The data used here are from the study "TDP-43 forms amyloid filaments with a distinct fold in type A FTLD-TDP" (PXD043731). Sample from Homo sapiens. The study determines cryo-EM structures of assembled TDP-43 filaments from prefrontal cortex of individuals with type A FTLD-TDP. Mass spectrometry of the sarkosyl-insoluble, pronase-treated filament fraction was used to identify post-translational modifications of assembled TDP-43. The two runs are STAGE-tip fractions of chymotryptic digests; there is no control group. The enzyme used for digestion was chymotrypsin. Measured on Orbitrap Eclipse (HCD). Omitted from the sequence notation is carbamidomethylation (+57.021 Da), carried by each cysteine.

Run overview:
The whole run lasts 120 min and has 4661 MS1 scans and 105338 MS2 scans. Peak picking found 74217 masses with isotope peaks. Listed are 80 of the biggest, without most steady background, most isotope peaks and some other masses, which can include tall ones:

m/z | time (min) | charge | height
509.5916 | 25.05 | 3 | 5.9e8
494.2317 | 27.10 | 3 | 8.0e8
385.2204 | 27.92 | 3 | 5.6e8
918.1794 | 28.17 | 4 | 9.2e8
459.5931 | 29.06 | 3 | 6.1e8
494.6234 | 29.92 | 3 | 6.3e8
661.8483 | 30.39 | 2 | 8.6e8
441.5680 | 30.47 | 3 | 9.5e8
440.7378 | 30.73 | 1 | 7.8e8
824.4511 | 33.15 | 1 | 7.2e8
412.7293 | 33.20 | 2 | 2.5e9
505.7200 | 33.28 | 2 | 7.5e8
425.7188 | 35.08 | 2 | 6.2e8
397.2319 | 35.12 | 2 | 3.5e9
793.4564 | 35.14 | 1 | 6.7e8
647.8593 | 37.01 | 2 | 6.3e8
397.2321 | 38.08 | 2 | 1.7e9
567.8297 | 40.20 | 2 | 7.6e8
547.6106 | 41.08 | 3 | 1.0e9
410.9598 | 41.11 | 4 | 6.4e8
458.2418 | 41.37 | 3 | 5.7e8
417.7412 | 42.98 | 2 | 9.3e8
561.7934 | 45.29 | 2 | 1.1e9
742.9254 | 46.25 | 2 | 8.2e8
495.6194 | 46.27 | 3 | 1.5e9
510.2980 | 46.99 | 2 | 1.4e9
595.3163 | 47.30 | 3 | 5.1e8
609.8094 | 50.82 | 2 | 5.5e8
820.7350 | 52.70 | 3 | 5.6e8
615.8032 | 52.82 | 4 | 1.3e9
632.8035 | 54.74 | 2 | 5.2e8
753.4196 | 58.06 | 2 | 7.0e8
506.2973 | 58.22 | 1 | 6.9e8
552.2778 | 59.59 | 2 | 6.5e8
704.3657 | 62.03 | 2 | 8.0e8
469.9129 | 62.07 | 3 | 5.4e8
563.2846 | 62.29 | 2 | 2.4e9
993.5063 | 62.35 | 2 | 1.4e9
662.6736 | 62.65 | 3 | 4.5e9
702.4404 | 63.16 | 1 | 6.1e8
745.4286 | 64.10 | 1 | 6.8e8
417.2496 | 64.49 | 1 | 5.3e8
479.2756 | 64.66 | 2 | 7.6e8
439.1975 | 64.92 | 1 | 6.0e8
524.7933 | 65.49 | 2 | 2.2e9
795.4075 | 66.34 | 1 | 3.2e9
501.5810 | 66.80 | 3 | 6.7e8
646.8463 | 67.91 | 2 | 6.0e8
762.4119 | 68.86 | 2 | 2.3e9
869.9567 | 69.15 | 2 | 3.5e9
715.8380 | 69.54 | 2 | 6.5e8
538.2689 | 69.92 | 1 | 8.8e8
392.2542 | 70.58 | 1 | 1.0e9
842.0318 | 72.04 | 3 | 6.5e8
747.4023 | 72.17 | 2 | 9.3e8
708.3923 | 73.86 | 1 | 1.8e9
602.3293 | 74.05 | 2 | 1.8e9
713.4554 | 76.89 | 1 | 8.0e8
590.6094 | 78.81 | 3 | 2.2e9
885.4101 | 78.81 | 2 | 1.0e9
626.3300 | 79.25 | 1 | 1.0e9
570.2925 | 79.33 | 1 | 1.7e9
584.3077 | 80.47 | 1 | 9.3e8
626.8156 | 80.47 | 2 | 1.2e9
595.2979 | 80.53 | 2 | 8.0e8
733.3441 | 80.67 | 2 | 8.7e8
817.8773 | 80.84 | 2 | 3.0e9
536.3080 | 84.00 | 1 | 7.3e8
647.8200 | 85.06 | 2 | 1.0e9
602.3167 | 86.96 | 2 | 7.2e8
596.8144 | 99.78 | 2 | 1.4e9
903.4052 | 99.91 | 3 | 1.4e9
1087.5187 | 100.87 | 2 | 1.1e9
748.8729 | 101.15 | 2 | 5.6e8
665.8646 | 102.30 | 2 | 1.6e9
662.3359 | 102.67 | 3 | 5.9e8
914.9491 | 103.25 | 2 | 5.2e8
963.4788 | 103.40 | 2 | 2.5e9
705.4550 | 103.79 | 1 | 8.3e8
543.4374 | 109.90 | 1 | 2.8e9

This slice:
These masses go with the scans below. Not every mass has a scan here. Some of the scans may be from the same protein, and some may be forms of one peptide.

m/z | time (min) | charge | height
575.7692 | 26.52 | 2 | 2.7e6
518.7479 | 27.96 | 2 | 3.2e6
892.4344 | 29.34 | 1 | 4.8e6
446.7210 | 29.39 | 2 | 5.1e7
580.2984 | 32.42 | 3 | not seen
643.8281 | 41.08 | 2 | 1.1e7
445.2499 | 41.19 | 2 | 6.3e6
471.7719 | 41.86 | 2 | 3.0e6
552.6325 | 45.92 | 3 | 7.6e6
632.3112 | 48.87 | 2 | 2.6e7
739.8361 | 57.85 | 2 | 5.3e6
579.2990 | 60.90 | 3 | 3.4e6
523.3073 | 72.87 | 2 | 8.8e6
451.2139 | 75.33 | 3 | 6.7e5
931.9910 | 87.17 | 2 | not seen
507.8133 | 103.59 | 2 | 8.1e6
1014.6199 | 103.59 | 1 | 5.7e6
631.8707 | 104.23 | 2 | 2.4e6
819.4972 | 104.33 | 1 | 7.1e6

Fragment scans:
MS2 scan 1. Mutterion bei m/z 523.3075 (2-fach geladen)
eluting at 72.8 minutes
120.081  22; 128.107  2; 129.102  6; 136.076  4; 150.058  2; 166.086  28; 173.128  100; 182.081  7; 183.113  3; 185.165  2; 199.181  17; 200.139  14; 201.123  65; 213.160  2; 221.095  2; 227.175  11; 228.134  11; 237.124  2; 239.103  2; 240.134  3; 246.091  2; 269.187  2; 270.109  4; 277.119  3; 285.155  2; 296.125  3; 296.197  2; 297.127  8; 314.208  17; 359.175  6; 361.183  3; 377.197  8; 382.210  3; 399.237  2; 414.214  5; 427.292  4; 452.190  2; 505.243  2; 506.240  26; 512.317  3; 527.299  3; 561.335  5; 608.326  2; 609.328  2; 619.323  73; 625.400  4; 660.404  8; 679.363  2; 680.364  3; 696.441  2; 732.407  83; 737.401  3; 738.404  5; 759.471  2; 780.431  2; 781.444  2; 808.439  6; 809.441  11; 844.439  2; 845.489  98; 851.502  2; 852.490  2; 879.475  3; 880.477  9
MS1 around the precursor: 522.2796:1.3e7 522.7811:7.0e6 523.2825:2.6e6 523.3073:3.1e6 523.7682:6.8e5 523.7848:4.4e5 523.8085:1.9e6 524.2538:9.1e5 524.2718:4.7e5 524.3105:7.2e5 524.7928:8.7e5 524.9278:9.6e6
Peptide: TVILIERAM (confidence 0.99)
Source protein: Ribosome maturation protein SBDS (SBDS, Q9Y3A5)
Fragment annotation:
120.081  22 unknown; 128.107  2 unknown; 129.102  6 unknown; 136.076  4 unknown; 150.058  2 y1; 166.086  28 unknown; 173.128  100 a2; 182.081  7 unknown; 183.113  3 b2-18; 185.165  2 int VI-28; 199.181  17 int IL-28; 200.139  14 unknown; 201.123  65 b2; 213.160  2 int VI; 221.095  2 y2; 227.175  11 int IL; 228.134  11 unknown; 237.124  2 unknown; 239.103  2 unknown; 240.134  3 unknown; 246.091  2 unknown; 269.187  2 unknown; 270.109  4 unknown; 277.119  3 unknown; 285.155  2 unknown; 296.125  3 unknown; 296.197  2 b3-18; 297.127  8 unknown; 314.208  17 b3; 359.175  6 unknown; 361.183  3 unknown; 377.197  8 y3; 382.210  3 unknown; 399.237  2 int IER; 414.214  5 unknown; 427.292  4 b4; 452.190  2 unknown; 505.243  2 unknown; 506.240  26 y4; 512.317  3 int LIER; 527.299  3 unknown; 561.335  5 unknown; 608.326  2 unknown; 609.328  2 unknown; 619.323  73 y5; 625.400  4 unknown; 660.404  8 unknown; 679.363  2 unknown; 680.364  3 unknown; 696.441  2 unknown; 732.407  83 y6; 737.401  3 unknown; 738.404  5 unknown; 759.471  2 unknown; 780.431  2 unknown; 781.444  2 unknown; 808.439  6 unknown; 809.441  11 unknown; 844.439  2 unknown; 845.489  98 y7; 851.502  2 unknown; 852.490  2 unknown; 879.475  3 unknown; 880.477  9 unknown

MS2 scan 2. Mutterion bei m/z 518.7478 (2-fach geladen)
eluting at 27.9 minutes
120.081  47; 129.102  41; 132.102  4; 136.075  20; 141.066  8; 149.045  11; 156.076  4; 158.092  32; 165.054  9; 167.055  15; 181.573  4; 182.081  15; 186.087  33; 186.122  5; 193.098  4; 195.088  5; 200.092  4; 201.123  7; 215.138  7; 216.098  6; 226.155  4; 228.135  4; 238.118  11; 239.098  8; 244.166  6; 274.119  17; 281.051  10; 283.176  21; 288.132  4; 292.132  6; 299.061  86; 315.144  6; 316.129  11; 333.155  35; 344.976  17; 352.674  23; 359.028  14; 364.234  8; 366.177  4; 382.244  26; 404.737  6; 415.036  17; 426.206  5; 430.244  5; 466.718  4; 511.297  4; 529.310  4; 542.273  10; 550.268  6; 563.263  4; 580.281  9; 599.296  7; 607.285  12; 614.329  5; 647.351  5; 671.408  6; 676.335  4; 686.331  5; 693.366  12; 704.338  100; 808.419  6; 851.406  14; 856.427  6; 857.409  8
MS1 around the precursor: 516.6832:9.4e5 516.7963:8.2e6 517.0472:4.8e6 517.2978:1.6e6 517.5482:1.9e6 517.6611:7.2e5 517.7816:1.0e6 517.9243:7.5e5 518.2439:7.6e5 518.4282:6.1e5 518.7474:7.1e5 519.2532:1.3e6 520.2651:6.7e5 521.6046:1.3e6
Peptide: NAFPGKVCGS (confidence 0.90)
Source protein: Myelin proteolipid protein (PLP1, P60201)
Fragment annotation:
120.081  47 F immonium; 129.102  41 unknown; 132.102  4 unknown; 136.075  20 unknown; 141.066  8 unknown; 149.045  11 unknown; 156.076  4 unknown; 158.092  32 a2; 165.054  9 unknown; 167.055  15 unknown; 181.573  4 unknown; 182.081  15 unknown; 186.087  33 b2; 186.122  5 unknown; 193.098  4 unknown; 195.088  5 unknown; 200.092  4 unknown; 201.123  7 unknown; 215.138  7 unknown; 216.098  6 unknown; 226.155  4 unknown; 228.135  4 unknown; 238.118  11 unknown; 239.098  8 unknown; 244.166  6 unknown; 274.119  17 unknown; 281.051  10 unknown; 283.176  21 int PGK; 288.132  4 unknown; 292.132  6 unknown; 299.061  86 unknown; 315.144  6 b3-18; 316.129  11 b3-17; 333.155  35 b3; 344.976  17 unknown; 352.674  23 y7^2+; 359.028  14 unknown; 364.234  8 unknown; 366.177  4 unknown; 382.244  26 int PGKV; 404.737  6 unknown; 415.036  17 unknown; 426.206  5 y8^2+; 430.244  5 int FPGK; 466.718  4 unknown; 511.297  4 unknown; 529.310  4 unknown; 542.273  10 int PGKVC; 550.268  6 y5; 563.263  4 unknown; 580.281  9 unknown; 599.296  7 int PGKVCG; 607.285  12 y6; 614.329  5 unknown; 647.351  5 unknown; 671.408  6 unknown; 676.335  4 unknown; 686.331  5 y7-18; 693.366  12 unknown; 704.338  100 y7; 808.419  6 unknown; 851.406  14 y8; 856.427  6 unknown; 857.409  8 unknown

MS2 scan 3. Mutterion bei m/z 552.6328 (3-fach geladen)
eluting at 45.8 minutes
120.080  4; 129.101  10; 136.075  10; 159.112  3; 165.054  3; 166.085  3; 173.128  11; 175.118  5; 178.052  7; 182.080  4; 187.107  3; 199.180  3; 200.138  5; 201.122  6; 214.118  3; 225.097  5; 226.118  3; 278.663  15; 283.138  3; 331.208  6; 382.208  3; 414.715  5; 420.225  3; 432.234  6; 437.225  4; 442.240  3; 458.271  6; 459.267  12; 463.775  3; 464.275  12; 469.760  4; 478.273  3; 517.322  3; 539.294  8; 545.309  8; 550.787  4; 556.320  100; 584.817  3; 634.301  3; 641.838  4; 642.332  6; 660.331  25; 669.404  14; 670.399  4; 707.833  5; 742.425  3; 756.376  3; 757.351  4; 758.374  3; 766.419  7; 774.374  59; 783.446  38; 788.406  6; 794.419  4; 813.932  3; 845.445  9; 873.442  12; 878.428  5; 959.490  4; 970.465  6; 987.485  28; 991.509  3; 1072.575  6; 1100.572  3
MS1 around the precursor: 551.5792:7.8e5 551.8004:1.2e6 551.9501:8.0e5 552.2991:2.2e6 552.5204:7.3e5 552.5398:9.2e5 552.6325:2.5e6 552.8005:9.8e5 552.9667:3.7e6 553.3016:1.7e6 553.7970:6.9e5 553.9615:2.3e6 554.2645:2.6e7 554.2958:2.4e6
Peptide: TRSLSDNVNLPQGVR (confidence 0.99)
Source protein: Serine/threonine-protein kinase DCLK2 (DCLK2, Q8N568)
Fragment annotation:
120.080  4 unknown; 129.101  10 unknown; 136.075  10 unknown; 159.112  3 unknown; 165.054  3 unknown; 166.085  3 unknown; 173.128  11 int SL-28; 175.118  5 y1; 178.052  7 unknown; 182.080  4 unknown; 187.107  3 unknown; 199.180  3 unknown; 200.138  5 unknown; 201.122  6 int SL; 214.118  3 int NV; 225.097  5 unknown; 226.118  3 int PQ; 278.663  15 y5^2+; 283.138  3 int PQG; 331.208  6 y3; 382.208  3 int PQGV; 414.715  5 unknown; 420.225  3 unknown; 432.234  6 unknown; 437.225  4 b8^2+; 442.240  3 y4-17; 458.271  6 b4; 459.267  12 y4; 463.775  3 unknown; 464.275  12 unknown; 469.760  4 unknown; 478.273  3 unknown; 517.322  3 unknown; 539.294  8 y5-17; 545.309  8 b5; 550.787  4 b10^2+; 556.320  100 y5; 584.817  3 unknown; 634.301  3 unknown; 641.838  4 unknown; 642.332  6 unknown; 660.331  25 b6; 669.404  14 y6; 670.399  4 unknown; 707.833  5 unknown; 742.425  3 unknown; 756.376  3 unknown; 757.351  4 b7-17; 758.374  3 unknown; 766.419  7 y7-17; 774.374  59 b7; 783.446  38 y7; 788.406  6 unknown; 794.419  4 unknown; 813.932  3 unknown; 845.445  9 a8; 873.442  12 b8; 878.428  5 unknown; 959.490  4 a9; 970.465  6 b9-17; 987.485  28 b9; 991.509  3 unknown; 1072.575  6 a10; 1100.572  3 b10

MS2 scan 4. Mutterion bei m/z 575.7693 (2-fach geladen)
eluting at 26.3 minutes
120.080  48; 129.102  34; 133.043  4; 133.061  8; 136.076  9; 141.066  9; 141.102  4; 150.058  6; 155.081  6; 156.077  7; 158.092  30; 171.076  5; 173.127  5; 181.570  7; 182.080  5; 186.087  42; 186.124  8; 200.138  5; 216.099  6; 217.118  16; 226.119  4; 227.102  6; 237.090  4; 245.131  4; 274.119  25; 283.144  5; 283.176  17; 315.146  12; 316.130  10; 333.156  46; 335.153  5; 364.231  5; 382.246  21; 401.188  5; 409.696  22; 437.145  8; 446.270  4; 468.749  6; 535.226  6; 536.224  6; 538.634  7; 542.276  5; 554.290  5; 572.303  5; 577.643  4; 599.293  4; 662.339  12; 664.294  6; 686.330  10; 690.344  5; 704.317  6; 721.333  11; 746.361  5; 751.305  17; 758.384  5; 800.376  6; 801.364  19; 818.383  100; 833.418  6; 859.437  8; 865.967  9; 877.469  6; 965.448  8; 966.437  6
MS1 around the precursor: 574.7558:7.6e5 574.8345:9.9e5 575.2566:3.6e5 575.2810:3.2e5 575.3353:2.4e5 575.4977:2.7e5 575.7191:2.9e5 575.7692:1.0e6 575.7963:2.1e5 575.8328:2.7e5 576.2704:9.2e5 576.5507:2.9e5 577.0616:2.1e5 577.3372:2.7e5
Compared with scan 2, the neutral mass is about 114.04 Da heavier. The peaks in common include that scan's b2 and b3. Moved by the same mass, divided by the ion's charge: scan 2's y6 to 721.333 (y7 here), y7 to 818.383 (y8 here), y7^2+ to 409.696 (y8^2+ here), y8 to 965.448 (y9 here).
Peptide: NAFPGKVCGSN (confidence 0.99)
Source protein: Myelin proteolipid protein (PLP1, P60201)
Fragment annotation:
120.080  48 F immonium; 129.102  34 unknown; 133.043  4 C(cam) immonium; 133.061  8 y1; 136.076  9 unknown; 141.066  9 unknown; 141.102  4 unknown; 150.058  6 unknown; 155.081  6 int PG; 156.077  7 unknown; 158.092  30 a2; 171.076  5 unknown; 173.127  5 unknown; 181.570  7 unknown; 182.080  5 unknown; 186.087  42 b2; 186.124  8 int GK; 200.138  5 unknown; 216.099  6 unknown; 217.118  16 unknown; 226.119  4 unknown; 227.102  6 unknown; 237.090  4 unknown; 245.131  4 int FP; 274.119  25 unknown; 283.144  5 unknown; 283.176  17 int PGK; 315.146  12 b3-18; 316.130  10 b3-17; 333.156  46 b3; 335.153  5 unknown; 364.231  5 unknown; 382.246  21 int PGKV; 401.188  5 y8-17^2+; 409.696  22 y8^2+; 437.145  8 y4; 446.270  4 unknown; 468.749  6 unknown; 535.226  6 unknown; 536.224  6 unknown; 538.634  7 unknown; 542.276  5 int PGKVC; 554.290  5 unknown; 572.303  5 unknown; 577.643  4 unknown; 599.293  4 int PGKVCG; 662.339  12 unknown; 664.294  6 unknown; 686.330  10 unknown; 690.344  5 unknown; 704.317  6 unknown; 721.333  11 y7; 746.361  5 unknown; 751.305  17 unknown; 758.384  5 unknown; 800.376  6 y8-18; 801.364  19 y8-17; 818.383  100 y8; 833.418  6 unknown; 859.437  8 unknown; 865.967  9 unknown; 877.469  6 unknown; 965.448  8 y9; 966.437  6 unknown

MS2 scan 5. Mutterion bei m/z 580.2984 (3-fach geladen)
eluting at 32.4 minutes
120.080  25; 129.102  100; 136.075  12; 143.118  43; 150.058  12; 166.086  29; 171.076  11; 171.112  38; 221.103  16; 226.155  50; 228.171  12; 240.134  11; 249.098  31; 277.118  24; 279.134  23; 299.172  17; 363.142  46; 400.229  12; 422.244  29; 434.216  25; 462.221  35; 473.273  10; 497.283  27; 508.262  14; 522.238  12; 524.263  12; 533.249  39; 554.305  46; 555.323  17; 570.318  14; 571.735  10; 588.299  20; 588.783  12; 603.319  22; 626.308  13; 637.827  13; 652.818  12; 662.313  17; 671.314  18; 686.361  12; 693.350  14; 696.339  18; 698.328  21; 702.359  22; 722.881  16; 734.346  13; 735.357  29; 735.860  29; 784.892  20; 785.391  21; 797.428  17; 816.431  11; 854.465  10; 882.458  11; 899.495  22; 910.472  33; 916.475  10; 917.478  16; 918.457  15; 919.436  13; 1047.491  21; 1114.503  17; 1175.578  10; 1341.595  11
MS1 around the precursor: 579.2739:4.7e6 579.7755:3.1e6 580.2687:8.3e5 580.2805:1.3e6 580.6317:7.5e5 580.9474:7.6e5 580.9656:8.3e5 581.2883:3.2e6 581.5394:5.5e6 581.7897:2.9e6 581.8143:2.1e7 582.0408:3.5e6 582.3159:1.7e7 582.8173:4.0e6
Peptide: AVVKECIDRSTGKEF (confidence 0.90)
Source protein: Serine/threonine-protein kinase DCLK2 (DCLK2, Q8N568)
Fragment annotation:
120.080  25 F immonium; 129.102  100 unknown; 136.075  12 unknown; 143.118  43 a2; 150.058  12 unknown; 166.086  29 y1; 171.076  11 unknown; 171.112  38 b2; 221.103  16 unknown; 226.155  50 unknown; 228.171  12 unknown; 240.134  11 unknown; 249.098  31 unknown; 277.118  24 y2-18; 279.134  23 unknown; 299.172  17 unknown; 363.142  46 unknown; 400.229  12 unknown; 422.244  29 unknown; 434.216  25 unknown; 462.221  35 unknown; 473.273  10 unknown; 497.283  27 unknown; 508.262  14 unknown; 522.238  12 unknown; 524.263  12 unknown; 533.249  39 unknown; 554.305  46 unknown; 555.323  17 unknown; 570.318  14 unknown; 571.735  10 unknown; 588.299  20 unknown; 588.783  12 unknown; 603.319  22 unknown; 626.308  13 unknown; 637.827  13 unknown; 652.818  12 unknown; 662.313  17 unknown; 671.314  18 y11^2+; 686.361  12 unknown; 693.350  14 unknown; 696.339  18 unknown; 698.328  21 unknown; 702.359  22 unknown; 722.881  16 b13^2+; 734.346  13 unknown; 735.357  29 y12^2+; 735.860  29 y12^2+ isotope; 784.892  20 y13^2+; 785.391  21 y13^2+ isotope; 797.428  17 unknown; 816.431  11 unknown; 854.465  10 unknown; 882.458  11 unknown; 899.495  22 unknown; 910.472  33 unknown; 916.475  10 unknown; 917.478  16 unknown; 918.457  15 unknown; 919.436  13 unknown; 1047.491  21 unknown; 1114.503  17 unknown; 1175.578  10 unknown; 1341.595  11 y11

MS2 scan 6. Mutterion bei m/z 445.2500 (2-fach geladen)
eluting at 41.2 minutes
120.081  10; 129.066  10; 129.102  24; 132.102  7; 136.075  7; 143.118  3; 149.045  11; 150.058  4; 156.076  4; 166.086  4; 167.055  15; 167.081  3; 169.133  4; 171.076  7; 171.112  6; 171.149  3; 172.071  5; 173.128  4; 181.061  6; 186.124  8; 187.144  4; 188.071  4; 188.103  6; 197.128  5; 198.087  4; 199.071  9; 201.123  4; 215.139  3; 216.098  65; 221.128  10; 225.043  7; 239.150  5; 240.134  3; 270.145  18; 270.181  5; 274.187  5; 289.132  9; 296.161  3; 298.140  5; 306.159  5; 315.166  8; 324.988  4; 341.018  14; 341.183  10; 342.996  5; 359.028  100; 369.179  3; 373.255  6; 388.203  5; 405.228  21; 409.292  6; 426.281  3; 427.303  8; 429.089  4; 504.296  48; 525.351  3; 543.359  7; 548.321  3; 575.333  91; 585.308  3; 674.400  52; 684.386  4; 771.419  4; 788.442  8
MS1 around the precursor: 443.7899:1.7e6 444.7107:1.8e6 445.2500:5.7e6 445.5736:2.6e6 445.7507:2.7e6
Peptide: TNVAVVRM (confidence 0.99)
Source protein: Ribosome maturation protein SBDS (SBDS, Q9Y3A5)
Fragment annotation:
120.081  10 unknown; 129.066  10 unknown; 129.102  24 unknown; 132.102  7 unknown; 136.075  7 unknown; 143.118  3 int VA-28; 149.045  11 unknown; 150.058  4 y1; 156.076  4 unknown; 166.086  4 unknown; 167.055  15 unknown; 167.081  3 unknown; 169.133  4 unknown; 171.076  7 unknown; 171.112  6 int VA; 171.149  3 unknown; 172.071  5 unknown; 173.128  4 unknown; 181.061  6 unknown; 186.124  8 unknown; 187.144  4 unknown; 188.071  4 unknown; 188.103  6 a2; 197.128  5 unknown; 198.087  4 b2-18; 199.071  9 b2-17; 201.123  4 unknown; 215.139  3 unknown; 216.098  65 b2; 221.128  10 unknown; 225.043  7 unknown; 239.150  5 unknown; 240.134  3 unknown; 270.145  18 unknown; 270.181  5 int VAV; 274.187  5 unknown; 289.132  9 y2-17; 296.161  3 unknown; 298.140  5 b3-17; 306.159  5 y2; 315.166  8 b3; 324.988  4 unknown; 341.018  14 unknown; 341.183  10 unknown; 342.996  5 unknown; 359.028  100 unknown; 369.179  3 b4-17; 373.255  6 unknown; 388.203  5 y3-17; 405.228  21 y3; 409.292  6 unknown; 426.281  3 int AVVR; 427.303  8 unknown; 429.089  4 unknown; 504.296  48 y4; 525.351  3 unknown; 543.359  7 unknown; 548.321  3 unknown; 575.333  91 y5; 585.308  3 unknown; 674.400  52 y6; 684.386  4 unknown; 771.419  4 y7-17; 788.442  8 y7

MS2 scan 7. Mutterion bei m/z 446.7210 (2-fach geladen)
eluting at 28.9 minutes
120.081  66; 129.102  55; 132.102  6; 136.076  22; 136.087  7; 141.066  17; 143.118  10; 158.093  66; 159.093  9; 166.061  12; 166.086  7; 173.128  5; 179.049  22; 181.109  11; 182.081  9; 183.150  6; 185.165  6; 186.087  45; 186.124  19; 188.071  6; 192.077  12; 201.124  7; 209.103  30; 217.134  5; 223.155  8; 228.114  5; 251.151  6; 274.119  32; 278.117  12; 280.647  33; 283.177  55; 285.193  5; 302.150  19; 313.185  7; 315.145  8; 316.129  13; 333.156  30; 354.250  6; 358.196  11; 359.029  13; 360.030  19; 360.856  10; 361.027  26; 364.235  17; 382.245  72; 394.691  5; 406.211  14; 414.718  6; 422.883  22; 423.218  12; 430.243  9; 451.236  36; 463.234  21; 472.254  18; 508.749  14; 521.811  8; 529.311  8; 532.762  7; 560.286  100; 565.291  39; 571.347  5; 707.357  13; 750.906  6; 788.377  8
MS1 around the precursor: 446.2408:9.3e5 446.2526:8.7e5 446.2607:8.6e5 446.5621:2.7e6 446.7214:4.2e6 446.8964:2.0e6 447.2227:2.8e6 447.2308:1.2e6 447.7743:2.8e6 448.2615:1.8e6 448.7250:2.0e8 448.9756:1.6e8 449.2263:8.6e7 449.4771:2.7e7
Relative to scan 2, the neutral mass is about 144.05 Da lighter. The peaks in common include scan 2's b2 and b3. Shifted by that mass, divided by the ion's charge: that scan's y5 to 406.211 (y3 here), y6 to 463.234 (y4 here), y7 to 560.286 (y5 here), y7^2+ to 280.647 (y5^2+ here), y8 to 707.357 (y6 here).
Peptide: NAFPGKVC (confidence 0.99)
Source protein: Myelin proteolipid protein (PLP1, P60201)
Fragment annotation:
120.081  66 F immonium; 129.102  55 unknown; 132.102  6 unknown; 136.076  22 unknown; 136.087  7 unknown; 141.066  17 unknown; 143.118  10 unknown; 158.093  66 a2; 159.093  9 unknown; 166.061  12 unknown; 166.086  7 unknown; 173.128  5 unknown; 179.049  22 y1; 181.109  11 unknown; 182.081  9 unknown; 183.150  6 unknown; 185.165  6 unknown; 186.087  45 b2; 186.124  19 unknown; 188.071  6 unknown; 192.077  12 unknown; 201.124  7 unknown; 209.103  30 unknown; 217.134  5 unknown; 223.155  8 unknown; 228.114  5 unknown; 251.151  6 unknown; 274.119  32 unknown; 278.117  12 y2; 280.647  33 y5^2+; 283.177  55 int PGK; 285.193  5 int GKV; 302.150  19 int FPG; 313.185  7 unknown; 315.145  8 b3-18; 316.129  13 b3-17; 333.156  30 b3; 354.250  6 unknown; 358.196  11 unknown; 359.029  13 unknown; 360.030  19 unknown; 360.856  10 unknown; 361.027  26 unknown; 364.235  17 unknown; 382.245  72 int PGKV; 394.691  5 unknown; 406.211  14 y3; 414.718  6 unknown; 422.883  22 unknown; 423.218  12 unknown; 430.243  9 int FPGK; 451.236  36 unknown; 463.234  21 y4; 472.254  18 unknown; 508.749  14 unknown; 521.811  8 unknown; 529.311  8 unknown; 532.762  7 unknown; 560.286  100 y5; 565.291  39 unknown; 571.347  5 unknown; 707.357  13 y6; 750.906  6 unknown; 788.377  8 unknown

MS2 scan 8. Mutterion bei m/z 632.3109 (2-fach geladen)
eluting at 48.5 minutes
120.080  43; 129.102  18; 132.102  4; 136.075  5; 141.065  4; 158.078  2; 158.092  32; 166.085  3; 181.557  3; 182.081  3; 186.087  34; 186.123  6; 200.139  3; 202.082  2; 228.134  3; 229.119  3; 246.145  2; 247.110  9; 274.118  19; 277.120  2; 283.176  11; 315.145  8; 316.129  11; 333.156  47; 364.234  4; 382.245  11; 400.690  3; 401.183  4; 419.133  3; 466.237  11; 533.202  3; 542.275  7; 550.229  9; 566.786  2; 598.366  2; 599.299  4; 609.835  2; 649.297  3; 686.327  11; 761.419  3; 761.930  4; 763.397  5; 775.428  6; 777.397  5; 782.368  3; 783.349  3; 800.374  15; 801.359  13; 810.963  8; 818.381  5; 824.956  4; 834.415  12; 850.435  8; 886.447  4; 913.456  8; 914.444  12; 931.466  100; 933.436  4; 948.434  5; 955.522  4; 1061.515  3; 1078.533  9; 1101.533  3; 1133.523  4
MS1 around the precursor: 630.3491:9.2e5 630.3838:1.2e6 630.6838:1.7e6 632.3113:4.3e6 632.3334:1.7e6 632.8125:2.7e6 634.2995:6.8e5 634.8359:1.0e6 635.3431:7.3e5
Compared with scan 4, the neutral mass is about 113.08 Da heavier. Recurring here: scan 4's b2 and b3. Shifted by that mass, divided by the ion's charge: scan 4's y1 to 246.145 (y2 here), y4 to 550.229 (y5 here), y7 to 834.415 (y8 here), y8 to 931.466 (y9 here), y8^2+ to 466.237 (y9^2+ here).
Peptide: NAFPGKVCGSNL (confidence 0.99)
Source protein: Myelin proteolipid protein (PLP1, P60201)
Fragment annotation:
120.080  43 F immonium; 129.102  18 unknown; 132.102  4 y1; 136.075  5 unknown; 141.065  4 unknown; 158.078  2 unknown; 158.092  32 a2; 166.085  3 unknown; 181.557  3 unknown; 182.081  3 unknown; 186.087  34 b2; 186.123  6 int GK; 200.139  3 unknown; 202.082  2 int SN; 228.134  3 y2-18; 229.119  3 y2-17; 246.145  2 y2; 247.110  9 unknown; 274.118  19 unknown; 277.120  2 unknown; 283.176  11 int PGK; 315.145  8 b3-18; 316.129  11 b3-17; 333.156  47 b3; 364.234  4 unknown; 382.245  11 int PGKV; 400.690  3 unknown; 401.183  4 unknown; 419.133  3 int CGSN; 466.237  11 y9^2+; 533.202  3 y5-17; 542.275  7 int PGKVC; 550.229  9 y5; 566.786  2 unknown; 598.366  2 unknown; 599.299  4 int PGKVCG; 609.835  2 unknown; 649.297  3 y6; 686.327  11 unknown; 761.419  3 unknown; 761.930  4 unknown; 763.397  5 unknown; 775.428  6 unknown; 777.397  5 y7; 782.368  3 unknown; 783.349  3 unknown; 800.374  15 unknown; 801.359  13 unknown; 810.963  8 unknown; 818.381  5 unknown; 824.956  4 unknown; 834.415  12 y8; 850.435  8 unknown; 886.447  4 unknown; 913.456  8 y9-18; 914.444  12 y9-17; 931.466  100 y9; 933.436  4 unknown; 948.434  5 unknown; 955.522  4 unknown; 1061.515  3 y10-17; 1078.533  9 y10; 1101.533  3 unknown; 1133.523  4 unknown

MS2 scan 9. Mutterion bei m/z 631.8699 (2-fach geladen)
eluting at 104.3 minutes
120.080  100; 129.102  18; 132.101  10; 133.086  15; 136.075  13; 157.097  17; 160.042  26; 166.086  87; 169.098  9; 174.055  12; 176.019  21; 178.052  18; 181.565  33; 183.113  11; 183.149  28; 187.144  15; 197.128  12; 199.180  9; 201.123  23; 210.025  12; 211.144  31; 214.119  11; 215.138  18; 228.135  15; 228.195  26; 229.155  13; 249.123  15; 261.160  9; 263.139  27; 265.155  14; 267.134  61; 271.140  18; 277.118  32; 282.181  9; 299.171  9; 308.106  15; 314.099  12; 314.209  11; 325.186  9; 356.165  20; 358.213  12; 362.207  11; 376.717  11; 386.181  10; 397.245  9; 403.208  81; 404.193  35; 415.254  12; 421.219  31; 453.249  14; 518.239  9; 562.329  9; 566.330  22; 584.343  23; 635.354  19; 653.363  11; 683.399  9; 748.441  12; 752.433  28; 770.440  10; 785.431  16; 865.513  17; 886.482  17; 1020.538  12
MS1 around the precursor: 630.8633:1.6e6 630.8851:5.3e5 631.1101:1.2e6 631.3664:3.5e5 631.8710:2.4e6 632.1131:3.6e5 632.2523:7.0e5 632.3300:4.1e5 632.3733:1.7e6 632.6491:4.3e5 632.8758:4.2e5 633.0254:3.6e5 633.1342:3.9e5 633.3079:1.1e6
Peptide: VGAAATLVSLLTF (confidence 0.99)
Source protein: Myelin proteolipid protein (PLP1, P60201)
Fragment annotation:
120.080  100 F immonium; 129.102  18 a2; 132.101  10 unknown; 133.086  15 unknown; 136.075  13 unknown; 157.097  17 b2; 160.042  26 unknown; 166.086  87 y1; 169.098  9 unknown; 174.055  12 unknown; 176.019  21 unknown; 178.052  18 unknown; 181.565  33 unknown; 183.113  11 unknown; 183.149  28 unknown; 187.144  15 unknown; 197.128  12 unknown; 199.180  9 unknown; 201.123  23 unknown; 210.025  12 unknown; 211.144  31 unknown; 214.119  11 int AAA; 215.138  18 unknown; 228.135  15 b3; 228.195  26 unknown; 229.155  13 unknown; 249.123  15 y2-18; 261.160  9 unknown; 263.139  27 unknown; 265.155  14 unknown; 267.134  61 y2; 271.140  18 int GAAA; 277.118  32 unknown; 282.181  9 unknown; 299.171  9 b4; 308.106  15 unknown; 314.099  12 unknown; 314.209  11 int TLV; 325.186  9 unknown; 356.165  20 unknown; 358.213  12 unknown; 362.207  11 y3-18; 376.717  11 unknown; 386.181  10 unknown; 397.245  9 unknown; 403.208  81 unknown; 404.193  35 unknown; 415.254  12 int SLLT; 421.219  31 unknown; 453.249  14 b6-18; 518.239  9 unknown; 562.329  9 y5-18; 566.330  22 b7-18; 584.343  23 b7; 635.354  19 unknown; 653.363  11 unknown; 683.399  9 b8; 748.441  12 unknown; 752.433  28 b9-18; 770.440  10 b9; 785.431  16 unknown; 865.513  17 b10-18; 886.482  17 unknown; 1020.538  12 unknown

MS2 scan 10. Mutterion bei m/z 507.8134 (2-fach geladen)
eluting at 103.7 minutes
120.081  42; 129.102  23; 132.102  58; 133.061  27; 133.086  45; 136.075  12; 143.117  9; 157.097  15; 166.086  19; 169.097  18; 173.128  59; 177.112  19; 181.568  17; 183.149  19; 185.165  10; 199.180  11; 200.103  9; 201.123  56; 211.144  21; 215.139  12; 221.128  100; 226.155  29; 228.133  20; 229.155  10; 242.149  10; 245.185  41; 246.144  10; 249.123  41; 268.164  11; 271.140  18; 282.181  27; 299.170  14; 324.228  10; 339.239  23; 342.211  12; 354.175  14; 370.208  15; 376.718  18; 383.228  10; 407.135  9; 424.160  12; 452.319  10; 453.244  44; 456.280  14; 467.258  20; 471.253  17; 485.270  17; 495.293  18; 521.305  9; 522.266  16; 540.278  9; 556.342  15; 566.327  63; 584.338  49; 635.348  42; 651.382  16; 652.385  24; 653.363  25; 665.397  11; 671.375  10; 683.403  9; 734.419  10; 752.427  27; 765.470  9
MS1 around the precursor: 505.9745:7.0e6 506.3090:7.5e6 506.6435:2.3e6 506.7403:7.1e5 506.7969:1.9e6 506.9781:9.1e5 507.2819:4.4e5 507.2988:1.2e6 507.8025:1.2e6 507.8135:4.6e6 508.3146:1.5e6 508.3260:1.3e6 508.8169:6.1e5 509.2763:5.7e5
Compared with scan 9, the neutral mass is about 248.11 Da lighter. The peaks in common include scan 9's b2, b3, b4, b7 and b8.
Peptide: VGAAATLVSLL (confidence 0.99)
Source protein: Myelin proteolipid protein (PLP1, P60201)
Fragment annotation:
120.081  42 unknown; 129.102  23 a2; 132.102  58 y1; 133.061  27 unknown; 133.086  45 unknown; 136.075  12 unknown; 143.117  9 unknown; 157.097  15 b2; 166.086  19 unknown; 169.097  18 unknown; 173.128  59 unknown; 177.112  19 unknown; 181.568  17 unknown; 183.149  19 unknown; 185.165  10 unknown; 199.180  11 unknown; 200.103  9 int GAA; 201.123  56 unknown; 211.144  21 unknown; 215.139  12 unknown; 221.128  100 unknown; 226.155  29 unknown; 228.133  20 b3; 229.155  10 unknown; 242.149  10 unknown; 245.185  41 y2; 246.144  10 unknown; 249.123  41 unknown; 268.164  11 unknown; 271.140  18 int GAAA; 282.181  27 unknown; 299.170  14 b4; 324.228  10 unknown; 339.239  23 unknown; 342.211  12 a5; 354.175  14 unknown; 370.208  15 b5; 376.718  18 unknown; 383.228  10 unknown; 407.135  9 unknown; 424.160  12 unknown; 452.319  10 unknown; 453.244  44 b6-18; 456.280  14 unknown; 467.258  20 unknown; 471.253  17 b6; 485.270  17 unknown; 495.293  18 unknown; 521.305  9 unknown; 522.266  16 unknown; 540.278  9 unknown; 556.342  15 a7; 566.327  63 b7-18; 584.338  49 b7; 635.348  42 unknown; 651.382  16 unknown; 652.385  24 unknown; 653.363  25 unknown; 665.397  11 b8-18; 671.375  10 unknown; 683.403  9 b8; 734.419  10 unknown; 752.427  27 b9-18; 765.470  9 unknown

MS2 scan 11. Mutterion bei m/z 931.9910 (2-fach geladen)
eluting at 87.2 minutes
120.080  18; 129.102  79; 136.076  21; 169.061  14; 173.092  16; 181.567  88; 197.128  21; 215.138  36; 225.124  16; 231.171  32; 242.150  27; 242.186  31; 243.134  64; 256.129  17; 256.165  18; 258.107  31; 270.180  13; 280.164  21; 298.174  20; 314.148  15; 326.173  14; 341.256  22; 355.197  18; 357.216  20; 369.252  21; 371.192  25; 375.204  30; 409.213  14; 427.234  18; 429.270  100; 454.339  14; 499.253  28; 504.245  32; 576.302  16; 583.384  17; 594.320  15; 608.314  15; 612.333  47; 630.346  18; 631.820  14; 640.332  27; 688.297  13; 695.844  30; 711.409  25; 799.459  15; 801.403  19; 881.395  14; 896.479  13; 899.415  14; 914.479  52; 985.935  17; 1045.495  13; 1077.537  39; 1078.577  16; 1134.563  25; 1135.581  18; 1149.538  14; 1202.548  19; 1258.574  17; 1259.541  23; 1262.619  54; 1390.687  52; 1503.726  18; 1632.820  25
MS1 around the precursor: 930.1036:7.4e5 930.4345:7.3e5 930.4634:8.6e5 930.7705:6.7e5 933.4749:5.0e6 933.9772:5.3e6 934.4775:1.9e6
Peptide: IKVIESEDYGQQLEIV (confidence 0.99)
Source protein: Ribosome maturation protein SBDS (SBDS, Q9Y3A5)
Fragment annotation:
120.080  18 unknown; 129.102  79 unknown; 136.076  21 Y immonium; 169.061  14 unknown; 173.092  16 unknown; 181.567  88 unknown; 197.128  21 unknown; 215.138  36 unknown; 225.124  16 unknown; 231.171  32 y2; 242.150  27 unknown; 242.186  31 b2; 243.134  64 unknown; 256.129  17 unknown; 256.165  18 unknown; 258.107  31 unknown; 270.180  13 unknown; 280.164  21 unknown; 298.174  20 unknown; 314.148  15 int GQQ; 326.173  14 unknown; 341.256  22 b3; 355.197  18 unknown; 357.216  20 unknown; 369.252  21 unknown; 371.192  25 int QLE; 375.204  30 unknown; 409.213  14 unknown; 427.234  18 int GQQL; 429.270  100 unknown; 454.339  14 b4; 499.253  28 int QQLE; 504.245  32 unknown; 576.302  16 unknown; 583.384  17 b5; 594.320  15 unknown; 608.314  15 unknown; 612.333  47 unknown; 630.346  18 unknown; 631.820  14 b11^2+; 640.332  27 unknown; 688.297  13 unknown; 695.844  30 b12^2+; 711.409  25 y6-18; 799.459  15 b7; 801.403  19 unknown; 881.395  14 unknown; 896.479  13 b8-18; 899.415  14 unknown; 914.479  52 b8; 985.935  17 unknown; 1045.495  13 unknown; 1077.537  39 b9; 1078.577  16 unknown; 1134.563  25 b10; 1135.581  18 unknown; 1149.538  14 unknown; 1202.548  19 unknown; 1258.574  17 unknown; 1259.541  23 unknown; 1262.619  54 b11; 1390.687  52 b12; 1503.726  18 unknown; 1632.820  25 b14

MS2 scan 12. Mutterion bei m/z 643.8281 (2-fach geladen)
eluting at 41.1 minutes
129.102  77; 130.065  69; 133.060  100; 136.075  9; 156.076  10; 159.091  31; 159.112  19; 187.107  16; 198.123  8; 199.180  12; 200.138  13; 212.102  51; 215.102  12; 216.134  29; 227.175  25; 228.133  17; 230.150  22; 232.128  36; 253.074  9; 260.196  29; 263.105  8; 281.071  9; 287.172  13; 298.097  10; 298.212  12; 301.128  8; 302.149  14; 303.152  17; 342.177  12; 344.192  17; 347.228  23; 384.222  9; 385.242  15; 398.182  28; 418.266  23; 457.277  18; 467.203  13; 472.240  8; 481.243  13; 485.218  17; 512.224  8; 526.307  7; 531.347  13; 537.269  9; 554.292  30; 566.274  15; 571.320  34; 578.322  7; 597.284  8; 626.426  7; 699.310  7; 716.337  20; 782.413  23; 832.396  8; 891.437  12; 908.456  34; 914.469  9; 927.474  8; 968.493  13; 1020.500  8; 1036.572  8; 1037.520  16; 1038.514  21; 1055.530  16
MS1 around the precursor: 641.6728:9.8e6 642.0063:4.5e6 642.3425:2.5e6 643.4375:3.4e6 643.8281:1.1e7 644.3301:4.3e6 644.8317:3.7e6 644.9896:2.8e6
Peptide: TKNINPNWSVN (confidence 0.99)
Source protein: Serine/threonine-protein kinase DCLK2 (DCLK2, Q8N568)
Fragment annotation:
129.102  77 unknown; 130.065  69 unknown; 133.060  100 y1; 136.075  9 unknown; 156.076  10 unknown; 159.091  31 W immonium; 159.112  19 unknown; 187.107  16 unknown; 198.123  8 unknown; 199.180  12 unknown; 200.138  13 unknown; 212.102  51 unknown; 215.102  12 y2-17; 216.134  29 unknown; 227.175  25 unknown; 228.133  17 unknown; 230.150  22 b2; 232.128  36 y2; 253.074  9 unknown; 260.196  29 unknown; 263.105  8 unknown; 281.071  9 unknown; 287.172  13 unknown; 298.097  10 unknown; 298.212  12 unknown; 301.128  8 unknown; 302.149  14 unknown; 303.152  17 unknown; 342.177  12 int NIN; 344.192  17 b3; 347.228  23 unknown; 384.222  9 unknown; 385.242  15 unknown; 398.182  28 int PNW; 418.266  23 unknown; 457.277  18 b4; 467.203  13 unknown; 472.240  8 unknown; 481.243  13 unknown; 485.218  17 unknown; 512.224  8 int NPNW; 526.307  7 unknown; 531.347  13 unknown; 537.269  9 unknown; 554.292  30 b5-17; 566.274  15 unknown; 571.320  34 b5; 578.322  7 unknown; 597.284  8 unknown; 626.426  7 unknown; 699.310  7 y6-17; 716.337  20 y6; 782.413  23 b7; 832.396  8 unknown; 891.437  12 unknown; 908.456  34 unknown; 914.469  9 unknown; 927.474  8 unknown; 968.493  13 b8; 1020.500  8 unknown; 1036.572  8 unknown; 1037.520  16 b9-18; 1038.514  21 unknown; 1055.530  16 b9

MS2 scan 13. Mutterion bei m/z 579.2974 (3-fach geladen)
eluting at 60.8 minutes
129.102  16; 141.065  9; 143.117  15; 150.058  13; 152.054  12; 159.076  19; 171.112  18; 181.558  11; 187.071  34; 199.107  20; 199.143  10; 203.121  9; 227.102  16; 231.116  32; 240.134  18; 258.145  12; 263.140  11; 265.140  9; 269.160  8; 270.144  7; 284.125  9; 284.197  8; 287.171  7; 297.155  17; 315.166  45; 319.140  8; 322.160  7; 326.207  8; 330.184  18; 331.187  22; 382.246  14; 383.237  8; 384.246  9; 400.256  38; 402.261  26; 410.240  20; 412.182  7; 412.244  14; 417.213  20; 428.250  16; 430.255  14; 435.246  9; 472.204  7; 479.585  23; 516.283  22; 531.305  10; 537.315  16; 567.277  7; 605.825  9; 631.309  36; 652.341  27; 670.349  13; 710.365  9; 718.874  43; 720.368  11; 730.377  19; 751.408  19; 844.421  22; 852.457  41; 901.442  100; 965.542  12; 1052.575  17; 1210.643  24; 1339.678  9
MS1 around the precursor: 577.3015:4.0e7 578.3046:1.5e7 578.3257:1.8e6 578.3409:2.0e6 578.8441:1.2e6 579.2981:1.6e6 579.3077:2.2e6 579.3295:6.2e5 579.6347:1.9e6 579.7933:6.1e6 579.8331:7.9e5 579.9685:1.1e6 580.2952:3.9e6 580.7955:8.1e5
Peptide: GELPEGTSITVDSKRF (confidence 0.90)
Source protein: Transcriptional regulator protein Pur-beta (PURB, Q96QR8)
Fragment annotation:
129.102  16 unknown; 141.065  9 unknown; 143.117  15 unknown; 150.058  13 unknown; 152.054  12 unknown; 159.076  19 a2; 171.112  18 unknown; 181.558  11 unknown; 187.071  34 b2; 199.107  20 unknown; 199.143  10 unknown; 203.121  9 unknown; 227.102  16 unknown; 231.116  32 unknown; 240.134  18 unknown; 258.145  12 unknown; 263.140  11 unknown; 265.140  9 unknown; 269.160  8 y4^2+; 270.144  7 unknown; 284.125  9 int PEG; 284.197  8 unknown; 287.171  7 unknown; 297.155  17 unknown; 315.166  45 unknown; 319.140  8 unknown; 322.160  7 unknown; 326.207  8 unknown; 330.184  18 unknown; 331.187  22 unknown; 382.246  14 unknown; 383.237  8 unknown; 384.246  9 unknown; 400.256  38 unknown; 402.261  26 unknown; 410.240  20 unknown; 412.182  7 unknown; 412.244  14 unknown; 417.213  20 unknown; 428.250  16 unknown; 430.255  14 unknown; 435.246  9 unknown; 472.204  7 int PEGTS; 479.585  23 y13^3+; 516.283  22 unknown; 531.305  10 unknown; 537.315  16 y4; 567.277  7 unknown; 605.825  9 y11^2+; 631.309  36 unknown; 652.341  27 y5; 670.349  13 y12^2+; 710.365  9 y13-17^2+; 718.874  43 y13^2+; 720.368  11 unknown; 730.377  19 unknown; 751.408  19 y6; 844.421  22 unknown; 852.457  41 y7; 901.442  100 unknown; 965.542  12 y8; 1052.575  17 y9; 1210.643  24 y11; 1339.678  9 y12

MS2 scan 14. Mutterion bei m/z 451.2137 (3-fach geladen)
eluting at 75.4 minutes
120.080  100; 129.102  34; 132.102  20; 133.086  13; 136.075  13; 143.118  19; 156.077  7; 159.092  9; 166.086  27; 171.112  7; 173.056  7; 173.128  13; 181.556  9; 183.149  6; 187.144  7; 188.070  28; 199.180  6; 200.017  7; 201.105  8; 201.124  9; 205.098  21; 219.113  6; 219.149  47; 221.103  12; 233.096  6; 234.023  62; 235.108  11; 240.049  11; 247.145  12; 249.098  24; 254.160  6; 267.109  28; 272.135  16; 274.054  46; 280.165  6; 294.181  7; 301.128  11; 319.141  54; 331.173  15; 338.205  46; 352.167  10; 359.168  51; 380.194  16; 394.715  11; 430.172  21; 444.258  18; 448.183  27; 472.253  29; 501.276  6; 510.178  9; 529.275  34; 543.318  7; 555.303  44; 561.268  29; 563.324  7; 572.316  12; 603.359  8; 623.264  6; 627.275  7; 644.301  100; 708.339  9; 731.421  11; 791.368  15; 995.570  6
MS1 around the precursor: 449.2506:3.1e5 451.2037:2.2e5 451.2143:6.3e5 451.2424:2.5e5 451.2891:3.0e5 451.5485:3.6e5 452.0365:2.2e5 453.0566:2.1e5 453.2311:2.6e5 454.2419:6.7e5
Peptide: RDSLGDFIEHY (confidence 0.99)
Source protein: Transcriptional regulator protein Pur-beta (PURB, Q96QR8)
Fragment annotation:
120.080  100 F immonium; 129.102  34 unknown; 132.102  20 unknown; 133.086  13 unknown; 136.075  13 Y immonium; 143.118  19 int LG-28; 156.077  7 unknown; 159.092  9 unknown; 166.086  27 unknown; 171.112  7 int LG; 173.056  7 int GD; 173.128  13 int SL-28; 181.556  9 unknown; 183.149  6 unknown; 187.144  7 unknown; 188.070  28 unknown; 199.180  6 unknown; 200.017  7 unknown; 201.105  8 unknown; 201.124  9 int SL; 205.098  21 unknown; 219.113  6 unknown; 219.149  47 unknown; 221.103  12 unknown; 233.096  6 unknown; 234.023  62 unknown; 235.108  11 unknown; 240.049  11 unknown; 247.145  12 unknown; 249.098  24 int EH-18; 254.160  6 unknown; 267.109  28 int EH; 272.135  16 b2; 274.054  46 unknown; 280.165  6 unknown; 294.181  7 unknown; 301.128  11 y2-18; 319.141  54 y2; 331.173  15 a3; 338.205  46 unknown; 352.167  10 unknown; 359.168  51 b3; 380.194  16 int IEH; 394.715  11 unknown; 430.172  21 y3-18; 444.258  18 a4; 448.183  27 y3; 472.253  29 b4; 501.276  6 a5; 510.178  9 unknown; 529.275  34 b5; 543.318  7 unknown; 555.303  44 unknown; 561.268  29 y4; 563.324  7 unknown; 572.316  12 unknown; 603.359  8 unknown; 623.264  6 unknown; 627.275  7 b6-17; 644.301  100 b6; 708.339  9 y5; 731.421  11 unknown; 791.368  15 b7; 995.570  6 unknown

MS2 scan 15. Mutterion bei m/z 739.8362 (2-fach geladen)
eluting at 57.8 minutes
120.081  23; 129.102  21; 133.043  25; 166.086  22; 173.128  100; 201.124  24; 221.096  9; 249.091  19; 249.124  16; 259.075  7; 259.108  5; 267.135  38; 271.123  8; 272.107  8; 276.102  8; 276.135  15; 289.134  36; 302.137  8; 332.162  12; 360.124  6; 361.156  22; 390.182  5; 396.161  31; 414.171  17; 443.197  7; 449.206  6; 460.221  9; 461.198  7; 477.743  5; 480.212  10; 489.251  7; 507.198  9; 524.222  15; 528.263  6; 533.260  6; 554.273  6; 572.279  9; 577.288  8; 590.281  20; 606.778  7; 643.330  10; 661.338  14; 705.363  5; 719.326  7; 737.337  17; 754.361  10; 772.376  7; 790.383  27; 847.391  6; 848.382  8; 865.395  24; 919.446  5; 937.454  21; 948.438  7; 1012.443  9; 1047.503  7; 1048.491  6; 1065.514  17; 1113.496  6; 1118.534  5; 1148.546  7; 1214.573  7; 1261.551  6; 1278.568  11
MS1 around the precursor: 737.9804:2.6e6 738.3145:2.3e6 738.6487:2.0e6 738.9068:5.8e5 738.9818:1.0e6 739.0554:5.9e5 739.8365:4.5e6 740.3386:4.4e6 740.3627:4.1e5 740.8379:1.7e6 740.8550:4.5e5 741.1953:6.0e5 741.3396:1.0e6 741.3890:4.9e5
Peptide: SICKTAEFQM[Oxidation]TF (confidence 0.99)
Source protein: Myelin proteolipid protein (PLP1, P60201)
Fragment annotation:
120.081  23 F immonium; 129.102  21 unknown; 133.043  25 C(cam) immonium; 166.086  22 y1; 173.128  100 a2; 201.124  24 b2; 221.096  9 int M[Oxidation]T-28; 249.091  19 int M[Oxidation]T; 249.124  16 y2-18; 259.075  7 unknown; 259.108  5 unknown; 267.135  38 y2; 271.123  8 unknown; 272.107  8 unknown; 276.102  8 int QM[Oxidation]; 276.135  15 int FQ; 289.134  36 int CK; 302.137  8 int TAE; 332.162  12 unknown; 360.124  6 unknown; 361.156  22 b3; 390.182  5 int CKT; 396.161  31 y3-18; 414.171  17 y3; 443.197  7 unknown; 449.206  6 int TAEF; 460.221  9 b8-18^2+; 461.198  7 unknown; 477.743  5 unknown; 480.212  10 unknown; 489.251  7 b4; 507.198  9 unknown; 524.222  15 y4-18; 528.263  6 unknown; 533.260  6 b9^2+; 554.273  6 unknown; 572.279  9 unknown; 577.288  8 unknown; 590.281  20 unknown; 606.778  7 b10^2+; 643.330  10 b6-18; 661.338  14 b6; 705.363  5 unknown; 719.326  7 unknown; 737.337  17 unknown; 754.361  10 unknown; 772.376  7 b7-18; 790.383  27 b7; 847.391  6 unknown; 848.382  8 unknown; 865.395  24 unknown; 919.446  5 b8-18; 937.454  21 b8; 948.438  7 unknown; 1012.443  9 unknown; 1047.503  7 b9-18; 1048.491  6 b9-17; 1065.514  17 b9; 1113.496  6 unknown; 1118.534  5 y9; 1148.546  7 b10-64; 1214.573  7 unknown; 1261.551  6 y10-17; 1278.568  11 y10

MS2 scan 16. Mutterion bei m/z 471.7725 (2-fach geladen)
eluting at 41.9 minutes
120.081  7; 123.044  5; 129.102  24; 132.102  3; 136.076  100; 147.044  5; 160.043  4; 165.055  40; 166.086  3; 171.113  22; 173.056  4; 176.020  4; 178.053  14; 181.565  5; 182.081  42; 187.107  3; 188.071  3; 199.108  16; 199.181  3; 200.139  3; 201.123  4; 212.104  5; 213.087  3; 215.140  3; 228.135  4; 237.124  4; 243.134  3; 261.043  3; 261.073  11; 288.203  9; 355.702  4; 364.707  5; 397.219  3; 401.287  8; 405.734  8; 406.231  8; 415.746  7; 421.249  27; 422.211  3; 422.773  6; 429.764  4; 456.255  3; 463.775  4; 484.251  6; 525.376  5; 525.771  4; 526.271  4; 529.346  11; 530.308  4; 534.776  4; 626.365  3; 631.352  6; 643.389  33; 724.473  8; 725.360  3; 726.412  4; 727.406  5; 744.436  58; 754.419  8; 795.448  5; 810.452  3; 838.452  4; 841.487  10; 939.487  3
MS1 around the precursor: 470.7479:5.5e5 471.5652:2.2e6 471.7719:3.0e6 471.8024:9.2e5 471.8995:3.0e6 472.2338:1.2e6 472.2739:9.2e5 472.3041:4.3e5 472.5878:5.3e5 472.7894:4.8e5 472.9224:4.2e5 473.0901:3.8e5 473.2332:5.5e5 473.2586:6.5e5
Peptide: TPTNQIRL (confidence 0.99)
Source protein: Ribosome maturation protein SBDS (SBDS, Q9Y3A5)
Fragment annotation:
120.081  7 unknown; 123.044  5 unknown; 129.102  24 unknown; 132.102  3 y1; 136.076  100 unknown; 147.044  5 unknown; 160.043  4 unknown; 165.055  40 unknown; 166.086  3 unknown; 171.113  22 a2; 173.056  4 unknown; 176.020  4 unknown; 178.053  14 unknown; 181.565  5 unknown; 182.081  42 unknown; 187.107  3 unknown; 188.071  3 unknown; 199.108  16 b2; 199.181  3 unknown; 200.139  3 unknown; 201.123  4 unknown; 212.104  5 unknown; 213.087  3 unknown; 215.140  3 unknown; 228.135  4 unknown; 237.124  4 unknown; 243.134  3 unknown; 261.043  3 unknown; 261.073  11 unknown; 288.203  9 y2; 355.702  4 unknown; 364.707  5 unknown; 397.219  3 b7-18^2+; 401.287  8 y3; 405.734  8 unknown; 406.231  8 unknown; 415.746  7 unknown; 421.249  27 y7^2+; 422.211  3 unknown; 422.773  6 unknown; 429.764  4 unknown; 456.255  3 unknown; 463.775  4 unknown; 484.251  6 unknown; 525.376  5 unknown; 525.771  4 unknown; 526.271  4 unknown; 529.346  11 y4; 530.308  4 unknown; 534.776  4 unknown; 626.365  3 y5-17; 631.352  6 unknown; 643.389  33 y5; 724.473  8 unknown; 725.360  3 unknown; 726.412  4 unknown; 727.406  5 y6-17; 744.436  58 y6; 754.419  8 unknown; 795.448  5 unknown; 810.452  3 unknown; 838.452  4 unknown; 841.487  10 y7; 939.487  3 unknown

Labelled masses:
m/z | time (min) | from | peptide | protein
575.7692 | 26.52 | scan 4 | NAFPGKVCGSN | PLP1
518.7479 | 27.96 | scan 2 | NAFPGKVCGS | PLP1
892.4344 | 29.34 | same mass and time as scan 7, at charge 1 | NAFPGKVC | PLP1
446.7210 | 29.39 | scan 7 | NAFPGKVC | PLP1
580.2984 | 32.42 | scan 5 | AVVKECIDRSTGKEF | DCLK2
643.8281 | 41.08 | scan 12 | TKNINPNWSVN | DCLK2
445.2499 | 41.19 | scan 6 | TNVAVVRM | SBDS
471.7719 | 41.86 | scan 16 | TPTNQIRL | SBDS
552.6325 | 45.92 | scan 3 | TRSLSDNVNLPQGVR | DCLK2
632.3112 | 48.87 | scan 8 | NAFPGKVCGSNL | PLP1
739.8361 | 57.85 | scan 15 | SICKTAEFQM[Oxidation]TF | PLP1
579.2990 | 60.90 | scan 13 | GELPEGTSITVDSKRF | PURB
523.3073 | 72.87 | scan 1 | TVILIERAM | SBDS
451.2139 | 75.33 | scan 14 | RDSLGDFIEHY | PURB
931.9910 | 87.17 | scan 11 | IKVIESEDYGQQLEIV | SBDS
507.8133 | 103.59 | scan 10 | VGAAATLVSLL | PLP1
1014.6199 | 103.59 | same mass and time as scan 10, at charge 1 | VGAAATLVSLL | PLP1
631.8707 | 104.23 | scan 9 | VGAAATLVSLLTF | PLP1
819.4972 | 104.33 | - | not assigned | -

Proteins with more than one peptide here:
- Scans 1, 6, 11 and 16: 4 peptides of Ribosome maturation protein SBDS (SBDS, Q9Y3A5). These scans cover residues 5-20, 129-137 and 194-209 of its 250 residues.
- Scans 2, 4, 7, 8, 9, 10 and 15: 7 peptides of Myelin proteolipid protein (PLP1, P60201). These scans cover residues 213-224, 226-237 and 245-257 of its 277 residues.
- Scans 3, 5 and 12: 3 peptides of Serine/threonine-protein kinase DCLK2 (DCLK2, Q8N568). These scans cover residues 107-121, 158-168 and 406-420 of its 766 residues.
- Scans 13 and 14: 2 peptides of Transcriptional regulator protein Pur-beta (PURB, Q96QR8). These scans cover residues 84-94 and 217-232 of its 312 residues.